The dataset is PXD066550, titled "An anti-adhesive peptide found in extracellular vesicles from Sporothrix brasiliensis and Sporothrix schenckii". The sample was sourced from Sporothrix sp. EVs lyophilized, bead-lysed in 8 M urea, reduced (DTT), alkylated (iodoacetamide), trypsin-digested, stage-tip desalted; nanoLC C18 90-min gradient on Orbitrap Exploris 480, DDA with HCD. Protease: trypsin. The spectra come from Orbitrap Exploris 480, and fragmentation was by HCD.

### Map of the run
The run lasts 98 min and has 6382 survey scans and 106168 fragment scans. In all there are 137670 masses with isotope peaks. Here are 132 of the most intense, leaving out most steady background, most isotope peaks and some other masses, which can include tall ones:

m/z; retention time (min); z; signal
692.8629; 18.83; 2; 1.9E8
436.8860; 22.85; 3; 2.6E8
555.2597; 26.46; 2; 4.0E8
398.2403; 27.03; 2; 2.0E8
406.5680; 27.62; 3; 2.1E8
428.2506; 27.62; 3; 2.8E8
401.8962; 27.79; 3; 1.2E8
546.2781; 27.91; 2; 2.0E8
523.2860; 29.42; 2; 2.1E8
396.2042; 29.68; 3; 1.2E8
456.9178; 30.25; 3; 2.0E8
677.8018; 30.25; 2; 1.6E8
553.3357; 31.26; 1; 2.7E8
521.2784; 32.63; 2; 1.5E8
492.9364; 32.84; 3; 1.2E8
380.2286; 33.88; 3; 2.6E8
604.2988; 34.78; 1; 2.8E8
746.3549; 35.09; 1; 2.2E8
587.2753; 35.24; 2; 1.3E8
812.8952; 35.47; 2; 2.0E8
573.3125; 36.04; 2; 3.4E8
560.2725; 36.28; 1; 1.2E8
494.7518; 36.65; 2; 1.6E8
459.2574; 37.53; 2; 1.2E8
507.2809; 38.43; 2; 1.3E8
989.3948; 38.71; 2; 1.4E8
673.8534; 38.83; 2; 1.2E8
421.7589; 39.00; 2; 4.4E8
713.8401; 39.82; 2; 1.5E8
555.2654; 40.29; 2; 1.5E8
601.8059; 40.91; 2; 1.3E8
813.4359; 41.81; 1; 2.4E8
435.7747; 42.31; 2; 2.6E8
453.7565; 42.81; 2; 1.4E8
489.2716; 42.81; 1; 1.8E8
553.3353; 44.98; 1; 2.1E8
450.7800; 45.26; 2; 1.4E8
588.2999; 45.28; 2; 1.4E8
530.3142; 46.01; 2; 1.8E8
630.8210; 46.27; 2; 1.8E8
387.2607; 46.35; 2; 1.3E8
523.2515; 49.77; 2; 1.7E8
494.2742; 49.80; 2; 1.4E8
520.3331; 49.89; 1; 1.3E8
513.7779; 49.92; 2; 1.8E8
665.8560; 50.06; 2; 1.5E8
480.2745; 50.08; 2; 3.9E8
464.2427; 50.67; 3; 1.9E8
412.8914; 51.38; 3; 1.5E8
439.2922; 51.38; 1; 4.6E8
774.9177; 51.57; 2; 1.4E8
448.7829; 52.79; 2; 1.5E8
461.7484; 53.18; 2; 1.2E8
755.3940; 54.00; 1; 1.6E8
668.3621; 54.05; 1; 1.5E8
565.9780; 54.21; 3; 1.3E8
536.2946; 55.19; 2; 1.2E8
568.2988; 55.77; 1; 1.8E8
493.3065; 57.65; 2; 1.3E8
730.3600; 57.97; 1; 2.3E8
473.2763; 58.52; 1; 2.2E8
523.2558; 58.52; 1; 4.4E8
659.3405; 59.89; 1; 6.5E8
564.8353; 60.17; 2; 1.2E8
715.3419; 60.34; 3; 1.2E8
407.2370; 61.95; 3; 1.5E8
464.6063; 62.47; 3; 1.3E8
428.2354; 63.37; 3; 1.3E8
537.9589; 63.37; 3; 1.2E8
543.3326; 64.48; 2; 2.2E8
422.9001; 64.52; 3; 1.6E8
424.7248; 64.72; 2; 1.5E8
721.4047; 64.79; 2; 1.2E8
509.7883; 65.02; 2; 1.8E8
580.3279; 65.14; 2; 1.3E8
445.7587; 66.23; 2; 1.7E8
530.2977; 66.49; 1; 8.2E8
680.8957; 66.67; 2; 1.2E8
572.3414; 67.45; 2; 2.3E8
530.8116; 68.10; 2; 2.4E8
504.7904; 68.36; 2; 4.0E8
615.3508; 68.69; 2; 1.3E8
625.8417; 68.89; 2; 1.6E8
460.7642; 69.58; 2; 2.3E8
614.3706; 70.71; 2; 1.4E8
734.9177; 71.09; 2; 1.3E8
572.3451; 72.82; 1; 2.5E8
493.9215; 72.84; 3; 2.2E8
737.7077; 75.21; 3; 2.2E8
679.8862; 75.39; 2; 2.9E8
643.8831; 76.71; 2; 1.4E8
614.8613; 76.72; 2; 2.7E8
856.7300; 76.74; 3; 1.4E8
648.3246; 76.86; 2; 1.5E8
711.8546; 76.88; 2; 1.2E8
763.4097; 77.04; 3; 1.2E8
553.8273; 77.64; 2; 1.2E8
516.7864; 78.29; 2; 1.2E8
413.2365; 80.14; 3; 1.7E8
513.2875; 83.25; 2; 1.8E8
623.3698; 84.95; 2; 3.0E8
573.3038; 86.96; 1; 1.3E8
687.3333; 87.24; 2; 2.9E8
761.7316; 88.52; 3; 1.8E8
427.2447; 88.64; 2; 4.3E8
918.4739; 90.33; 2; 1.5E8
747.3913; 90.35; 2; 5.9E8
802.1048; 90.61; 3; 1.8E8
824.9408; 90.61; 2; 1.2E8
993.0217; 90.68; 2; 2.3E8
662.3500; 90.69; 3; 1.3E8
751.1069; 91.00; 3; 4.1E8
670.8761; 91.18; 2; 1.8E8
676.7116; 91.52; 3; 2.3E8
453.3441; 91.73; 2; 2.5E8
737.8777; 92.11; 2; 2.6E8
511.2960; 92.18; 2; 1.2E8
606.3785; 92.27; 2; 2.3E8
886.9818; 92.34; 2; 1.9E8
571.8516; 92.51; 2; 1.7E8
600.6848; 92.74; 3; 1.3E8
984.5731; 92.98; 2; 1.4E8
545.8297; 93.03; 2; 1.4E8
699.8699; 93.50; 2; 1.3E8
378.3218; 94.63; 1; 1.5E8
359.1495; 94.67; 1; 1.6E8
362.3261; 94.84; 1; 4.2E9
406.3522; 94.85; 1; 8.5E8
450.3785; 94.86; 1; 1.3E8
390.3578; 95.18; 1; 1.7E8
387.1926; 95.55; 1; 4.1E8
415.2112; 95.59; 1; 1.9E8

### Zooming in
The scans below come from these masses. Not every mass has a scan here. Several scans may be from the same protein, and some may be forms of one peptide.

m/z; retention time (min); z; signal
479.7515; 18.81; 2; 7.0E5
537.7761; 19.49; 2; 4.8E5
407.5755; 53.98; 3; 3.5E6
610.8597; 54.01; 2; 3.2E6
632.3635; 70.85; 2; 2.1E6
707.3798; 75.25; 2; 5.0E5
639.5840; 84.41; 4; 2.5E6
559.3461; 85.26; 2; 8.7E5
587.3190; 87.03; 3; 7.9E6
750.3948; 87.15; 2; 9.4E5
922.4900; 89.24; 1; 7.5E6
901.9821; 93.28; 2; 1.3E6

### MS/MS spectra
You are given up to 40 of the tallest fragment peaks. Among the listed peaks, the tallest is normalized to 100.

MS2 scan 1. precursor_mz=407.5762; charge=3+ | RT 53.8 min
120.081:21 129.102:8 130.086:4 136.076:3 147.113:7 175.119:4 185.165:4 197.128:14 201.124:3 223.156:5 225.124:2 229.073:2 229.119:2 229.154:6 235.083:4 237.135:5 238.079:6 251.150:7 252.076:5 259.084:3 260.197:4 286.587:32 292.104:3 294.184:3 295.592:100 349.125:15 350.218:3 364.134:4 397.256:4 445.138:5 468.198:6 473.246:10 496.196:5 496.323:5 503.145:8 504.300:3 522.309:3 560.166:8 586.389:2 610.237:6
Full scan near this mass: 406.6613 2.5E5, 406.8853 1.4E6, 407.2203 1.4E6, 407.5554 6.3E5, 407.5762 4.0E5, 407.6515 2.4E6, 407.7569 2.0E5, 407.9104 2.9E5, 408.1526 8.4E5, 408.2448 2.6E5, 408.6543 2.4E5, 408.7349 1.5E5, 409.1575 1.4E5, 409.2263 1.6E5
Suggested sequence: HIAISLINSPR
Match probability: 90%
Other contenders: none
Interpreted peaks:
ion	m/z
y1	175.119
a2	223.156
b2	251.150
y6^2+	350.218
y4	473.246
b5-18	504.300
b5	522.309

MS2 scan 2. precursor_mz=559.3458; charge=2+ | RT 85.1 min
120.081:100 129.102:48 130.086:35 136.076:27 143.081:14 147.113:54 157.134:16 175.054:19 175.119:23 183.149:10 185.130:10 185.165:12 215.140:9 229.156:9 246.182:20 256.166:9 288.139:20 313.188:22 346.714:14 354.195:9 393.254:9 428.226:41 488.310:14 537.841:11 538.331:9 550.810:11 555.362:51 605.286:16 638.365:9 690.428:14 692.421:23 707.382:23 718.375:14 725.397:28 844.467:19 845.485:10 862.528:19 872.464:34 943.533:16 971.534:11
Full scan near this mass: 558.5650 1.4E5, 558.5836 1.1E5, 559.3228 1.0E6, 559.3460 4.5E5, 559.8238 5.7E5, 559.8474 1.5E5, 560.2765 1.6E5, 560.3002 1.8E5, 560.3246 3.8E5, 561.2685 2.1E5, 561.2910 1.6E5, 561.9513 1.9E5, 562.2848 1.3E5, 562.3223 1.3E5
Suggested sequence: [+43.0058]-VLGIHPGLLR
Match probability: 90%
Other contenders: none
Interpreted peaks:
ion	m/z
b1	143.081
y1	175.119
b2	256.166
b3	313.188
y6^2+	346.714
y9^2+	488.310
y5-17	538.331
y5	555.362
y6	692.421
y8	862.528

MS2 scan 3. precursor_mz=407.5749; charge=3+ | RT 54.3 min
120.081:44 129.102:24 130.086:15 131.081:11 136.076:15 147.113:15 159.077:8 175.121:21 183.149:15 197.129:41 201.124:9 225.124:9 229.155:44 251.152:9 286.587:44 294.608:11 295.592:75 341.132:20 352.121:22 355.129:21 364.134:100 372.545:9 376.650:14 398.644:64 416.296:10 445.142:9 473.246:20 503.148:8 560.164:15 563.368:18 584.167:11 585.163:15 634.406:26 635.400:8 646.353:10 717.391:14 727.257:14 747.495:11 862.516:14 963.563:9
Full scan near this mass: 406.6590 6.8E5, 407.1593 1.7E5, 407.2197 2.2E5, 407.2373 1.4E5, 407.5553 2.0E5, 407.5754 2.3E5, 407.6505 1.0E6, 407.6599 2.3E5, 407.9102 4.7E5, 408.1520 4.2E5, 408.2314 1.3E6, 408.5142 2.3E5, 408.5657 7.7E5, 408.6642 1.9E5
The same precursor as scan 1. Shared peaks include that scan's b2, y1 and y4.
Suggested sequence: HIAISLINSPR
Match probability: 90%
Other contenders: none
Interpreted peaks:
ion	m/z
y1	175.121
b2	251.152
y4	473.246
b8	862.516

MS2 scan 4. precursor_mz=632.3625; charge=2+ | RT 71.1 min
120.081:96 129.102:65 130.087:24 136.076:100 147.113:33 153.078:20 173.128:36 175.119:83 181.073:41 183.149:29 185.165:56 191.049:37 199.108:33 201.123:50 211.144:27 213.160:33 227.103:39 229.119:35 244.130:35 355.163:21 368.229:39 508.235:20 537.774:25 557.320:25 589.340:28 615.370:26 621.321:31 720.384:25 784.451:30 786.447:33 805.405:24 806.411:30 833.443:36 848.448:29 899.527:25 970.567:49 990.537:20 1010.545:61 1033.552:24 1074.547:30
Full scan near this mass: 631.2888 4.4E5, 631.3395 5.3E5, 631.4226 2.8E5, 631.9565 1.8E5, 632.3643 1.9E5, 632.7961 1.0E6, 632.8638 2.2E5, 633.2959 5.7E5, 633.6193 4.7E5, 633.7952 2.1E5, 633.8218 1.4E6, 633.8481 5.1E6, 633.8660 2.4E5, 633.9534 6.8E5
Suggested sequence: [+43.0058]-HIAISLINSPR
Match probability: 80%
Other contenders: another sequence or form (20%)
Interpreted peaks:
ion	m/z
a1	153.078
y1	175.119
b1	181.073
y7	786.447
y8	899.527
y9	970.567

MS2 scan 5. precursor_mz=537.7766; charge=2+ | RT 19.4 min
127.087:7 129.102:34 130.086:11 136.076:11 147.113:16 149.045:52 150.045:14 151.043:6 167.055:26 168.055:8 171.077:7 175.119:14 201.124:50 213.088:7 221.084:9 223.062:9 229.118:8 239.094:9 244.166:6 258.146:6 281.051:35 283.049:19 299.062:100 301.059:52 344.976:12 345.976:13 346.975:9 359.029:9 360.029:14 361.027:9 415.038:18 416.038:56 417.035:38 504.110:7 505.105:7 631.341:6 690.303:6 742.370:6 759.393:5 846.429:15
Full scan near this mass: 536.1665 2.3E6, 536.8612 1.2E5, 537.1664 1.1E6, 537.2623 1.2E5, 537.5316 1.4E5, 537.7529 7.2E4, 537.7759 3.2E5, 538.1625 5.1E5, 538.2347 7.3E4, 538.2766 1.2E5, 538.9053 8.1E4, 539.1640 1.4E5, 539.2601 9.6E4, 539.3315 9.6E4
Suggested sequence: DLSQEQVQK
Match probability: 99%
Other contenders: none
Interpreted peaks:
ion	m/z
y1-18	129.102
y1-17	130.086
y1	147.113
a2	201.124
b2	229.118
y2-17	258.146
y5	631.341
y6-17	742.370
y6	759.393
y7	846.429

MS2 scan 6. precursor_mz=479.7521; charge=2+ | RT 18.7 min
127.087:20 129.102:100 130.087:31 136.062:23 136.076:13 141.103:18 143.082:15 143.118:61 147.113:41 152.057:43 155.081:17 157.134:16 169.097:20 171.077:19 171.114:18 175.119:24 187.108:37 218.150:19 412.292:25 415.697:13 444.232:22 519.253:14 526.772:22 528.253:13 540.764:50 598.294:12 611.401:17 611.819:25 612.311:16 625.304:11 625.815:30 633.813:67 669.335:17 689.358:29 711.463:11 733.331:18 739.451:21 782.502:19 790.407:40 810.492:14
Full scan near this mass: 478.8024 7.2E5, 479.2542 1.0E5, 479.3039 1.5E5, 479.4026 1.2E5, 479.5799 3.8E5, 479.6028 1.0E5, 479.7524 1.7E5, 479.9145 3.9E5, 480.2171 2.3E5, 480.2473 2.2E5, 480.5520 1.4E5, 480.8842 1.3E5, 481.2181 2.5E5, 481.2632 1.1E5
Suggested sequence: APTGLDQTR
Match probability: 99%
Other contenders: none
Interpreted peaks:
ion	m/z
a2	141.103
b2	169.097
y1	175.119
y8^2+	444.232
y4	519.253
y6	689.358
y7	790.407

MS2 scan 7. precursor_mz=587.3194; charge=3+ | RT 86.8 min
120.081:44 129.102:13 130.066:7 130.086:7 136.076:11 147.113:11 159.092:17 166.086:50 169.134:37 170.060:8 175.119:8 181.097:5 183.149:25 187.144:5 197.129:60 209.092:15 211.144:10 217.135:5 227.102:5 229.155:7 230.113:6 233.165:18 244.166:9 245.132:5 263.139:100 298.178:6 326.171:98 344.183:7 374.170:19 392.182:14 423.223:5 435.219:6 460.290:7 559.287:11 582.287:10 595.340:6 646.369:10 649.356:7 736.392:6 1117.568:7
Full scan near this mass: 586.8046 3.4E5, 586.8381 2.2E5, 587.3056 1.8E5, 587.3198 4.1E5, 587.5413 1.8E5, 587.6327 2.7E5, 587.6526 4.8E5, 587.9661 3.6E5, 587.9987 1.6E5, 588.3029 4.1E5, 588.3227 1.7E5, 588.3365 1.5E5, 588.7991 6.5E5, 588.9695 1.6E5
Suggested sequence: FLPITAPFHSPYLEK
Match probability: 90%
Other contenders: none
Interpreted peaks:
ion	m/z
immonium F	120.081
y1-18	129.102
y1-17	130.086
immonium Y	136.076
y1	147.113
a2	233.165
y9^2+	559.287
y5	649.356
y6	736.392
y9	1117.568

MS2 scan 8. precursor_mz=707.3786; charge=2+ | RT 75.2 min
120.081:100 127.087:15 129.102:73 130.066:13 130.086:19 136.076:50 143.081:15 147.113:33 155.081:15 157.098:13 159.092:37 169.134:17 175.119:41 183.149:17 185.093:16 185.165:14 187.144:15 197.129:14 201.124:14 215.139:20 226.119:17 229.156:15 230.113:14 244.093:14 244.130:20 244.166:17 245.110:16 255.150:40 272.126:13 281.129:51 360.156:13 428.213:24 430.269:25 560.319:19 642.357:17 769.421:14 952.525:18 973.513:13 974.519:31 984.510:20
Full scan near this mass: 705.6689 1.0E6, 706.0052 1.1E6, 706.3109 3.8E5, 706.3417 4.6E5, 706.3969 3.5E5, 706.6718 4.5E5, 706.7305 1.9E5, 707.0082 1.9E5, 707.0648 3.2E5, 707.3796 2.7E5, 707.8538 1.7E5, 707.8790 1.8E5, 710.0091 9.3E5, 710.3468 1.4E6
Suggested sequence: [+43.0058]-LITRDPVNWEK
Match probability: 35%
Other contenders: another sequence or form (65%)
Interpreted peaks:
ion	m/z
a1	129.102
y1-17	130.086
y1	147.113
b1	157.098
immonium W	159.092
b5	642.357
b8	952.525

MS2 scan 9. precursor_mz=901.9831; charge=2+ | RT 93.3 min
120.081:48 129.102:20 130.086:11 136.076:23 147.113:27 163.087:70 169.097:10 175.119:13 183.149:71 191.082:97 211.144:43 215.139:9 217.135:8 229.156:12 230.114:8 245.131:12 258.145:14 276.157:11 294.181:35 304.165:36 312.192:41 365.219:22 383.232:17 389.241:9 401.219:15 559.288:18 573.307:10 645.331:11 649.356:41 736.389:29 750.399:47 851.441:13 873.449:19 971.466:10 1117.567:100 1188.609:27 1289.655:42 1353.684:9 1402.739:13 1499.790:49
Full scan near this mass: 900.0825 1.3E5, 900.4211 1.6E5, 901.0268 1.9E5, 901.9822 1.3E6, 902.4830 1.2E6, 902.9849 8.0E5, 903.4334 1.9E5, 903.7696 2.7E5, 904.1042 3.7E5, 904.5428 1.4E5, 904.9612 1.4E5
Relative to scan 7, the neutral mass is about 43.02 Da heavier. Recurring here: scan 7's y1, y5, y6, y9 and y9^2+.
Suggested sequence: [+43.0058]-FLPITAPFHSPYLEK
Match probability: 90%
Other contenders: none
Interpreted peaks:
ion	m/z
immonium F	120.081
y1-18	129.102
y1-17	130.086
immonium Y	136.076
y1	147.113
a1	163.087
int. AP	169.097
int. LP-28	183.149
b1	191.082
int. LP	211.144
int. IT	215.139
int. PF-28	217.135
int. PF	245.131
y2-18	258.145
y2	276.157
int. PIT-18	294.181
b2	304.165
int. PIT	312.192
int. PITA	383.232
y3	389.241
b3	401.219
y9^2+	559.288
y11^2+	645.331
y5	649.356
y6	736.389
y13^2+	750.399
y7	873.449
y9	1117.567
y10	1188.609
y11	1289.655
y12	1402.739
y13	1499.790

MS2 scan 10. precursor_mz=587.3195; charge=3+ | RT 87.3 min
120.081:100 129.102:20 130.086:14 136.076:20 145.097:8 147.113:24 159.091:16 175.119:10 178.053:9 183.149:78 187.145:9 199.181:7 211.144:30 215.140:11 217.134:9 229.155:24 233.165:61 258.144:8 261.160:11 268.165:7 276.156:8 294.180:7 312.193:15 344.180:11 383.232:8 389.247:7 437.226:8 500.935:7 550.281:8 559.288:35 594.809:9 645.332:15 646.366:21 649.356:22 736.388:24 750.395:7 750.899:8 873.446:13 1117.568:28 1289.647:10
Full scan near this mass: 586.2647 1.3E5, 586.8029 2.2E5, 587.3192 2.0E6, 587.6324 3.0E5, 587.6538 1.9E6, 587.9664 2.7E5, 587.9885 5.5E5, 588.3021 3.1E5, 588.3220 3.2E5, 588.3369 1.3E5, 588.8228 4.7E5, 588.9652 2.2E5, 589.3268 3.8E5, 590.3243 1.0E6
Same precursor as scan 7. The peaks in common include that scan's y1, y5, y6, y9 and y9^2+.
Suggested sequence: FLPITAPFHSPYLEK
Match probability: 99%
Other contenders: none
Interpreted peaks:
ion	m/z
immonium F	120.081
y1-18	129.102
y1-17	130.086
immonium Y	136.076
y1	147.113
int. LP-28	183.149
int. IT-28	187.145
int. LP	211.144
int. IT	215.140
a2	233.165
y2-18	258.144
b2	261.160
y2	276.156
int. PIT-18	294.180
int. PIT	312.193
y7^2+	437.226
y9-18^2+	550.281
y9^2+	559.288
y10^2+	594.809
y11^2+	645.332
y5	649.356
y6	736.388
y13^2+	750.395
y13^2+ isotope	750.899
y7	873.446
y9	1117.568
y11	1289.647

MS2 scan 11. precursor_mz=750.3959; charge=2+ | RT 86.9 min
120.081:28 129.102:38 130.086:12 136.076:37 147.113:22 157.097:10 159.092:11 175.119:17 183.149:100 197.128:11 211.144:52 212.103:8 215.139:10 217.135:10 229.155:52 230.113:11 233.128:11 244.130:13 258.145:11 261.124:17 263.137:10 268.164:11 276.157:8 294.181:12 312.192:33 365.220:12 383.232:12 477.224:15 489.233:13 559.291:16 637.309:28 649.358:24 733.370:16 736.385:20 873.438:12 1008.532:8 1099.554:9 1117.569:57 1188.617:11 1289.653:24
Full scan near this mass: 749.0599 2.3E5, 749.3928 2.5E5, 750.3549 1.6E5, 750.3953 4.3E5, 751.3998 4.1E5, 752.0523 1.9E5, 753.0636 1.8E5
Against scan 7, the neutral mass is about 260.16 Da lighter. Recurring here: that scan's y1, y5, y6, y9 and y9^2+.
Suggested sequence: PITAPFHSPYLEK
Match probability: 90%
Other contenders: none
Interpreted peaks:
ion	m/z
immonium F	120.081
y1-18	129.102
y1-17	130.086
immonium Y	136.076
y1	147.113
a2	183.149
int. IT-18	197.128
b2	211.144
int. IT	215.139
int. PY-28	233.128
y2-18	258.145
int. PY	261.124
y2	276.157
b3-18	294.181
b3	312.192
b4-18	365.220
b4	383.232
y9^2+	559.291
y5	649.358
y6	736.385
y7	873.438
y9-18	1099.554
y9	1117.569
y10	1188.617
y11	1289.653

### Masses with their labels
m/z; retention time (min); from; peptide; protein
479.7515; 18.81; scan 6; APTGLDQTR; Beta subunit of fatty acid synthetase (A0ABP0B1J6)
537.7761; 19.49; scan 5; DLSQEQVQK; Beta subunit of fatty acid synthetase (A0ABP0B1J6)
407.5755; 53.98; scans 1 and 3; HIAISLINSPR; Beta subunit of fatty acid synthetase (A0ABP0B1J6)
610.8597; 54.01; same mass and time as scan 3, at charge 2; HIAISLINSPR; Beta subunit of fatty acid synthetase (A0ABP0B1J6)
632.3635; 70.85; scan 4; [+43.0058]-HIAISLINSPR (uncertain); Beta subunit of fatty acid synthetase (A0ABP0B1J6), if the peptide is right
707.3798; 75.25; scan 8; [+43.0058]-LITRDPVNWEK (only a guess); Beta subunit of fatty acid synthetase (A0ABP0B1J6), if the peptide is right
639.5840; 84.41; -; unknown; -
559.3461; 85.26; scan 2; [+43.0058]-VLGIHPGLLR; Beta subunit of fatty acid synthetase (A0ABP0B1J6)
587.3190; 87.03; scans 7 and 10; FLPITAPFHSPYLEK; Beta subunit of fatty acid synthetase (A0ABP0B1J6)
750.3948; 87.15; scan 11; PITAPFHSPYLEK; Beta subunit of fatty acid synthetase (A0ABP0B1J6)
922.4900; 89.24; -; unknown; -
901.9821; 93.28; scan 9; [+43.0058]-FLPITAPFHSPYLEK; Beta subunit of fatty acid synthetase (A0ABP0B1J6)

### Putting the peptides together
- Scans 1, 2, 3, 5, 6, 7, 9, 10 and 11: 6 peptides of Beta subunit of fatty acid synthetase (FAS1_2, A0ABP0B1J6, Sporothrix eucalyptigena). These scans cover residues 267-276, 355-363, 377-387, 410-418 and 432-446 of its 2109 residues. Scans 4 and 8 may belong here too.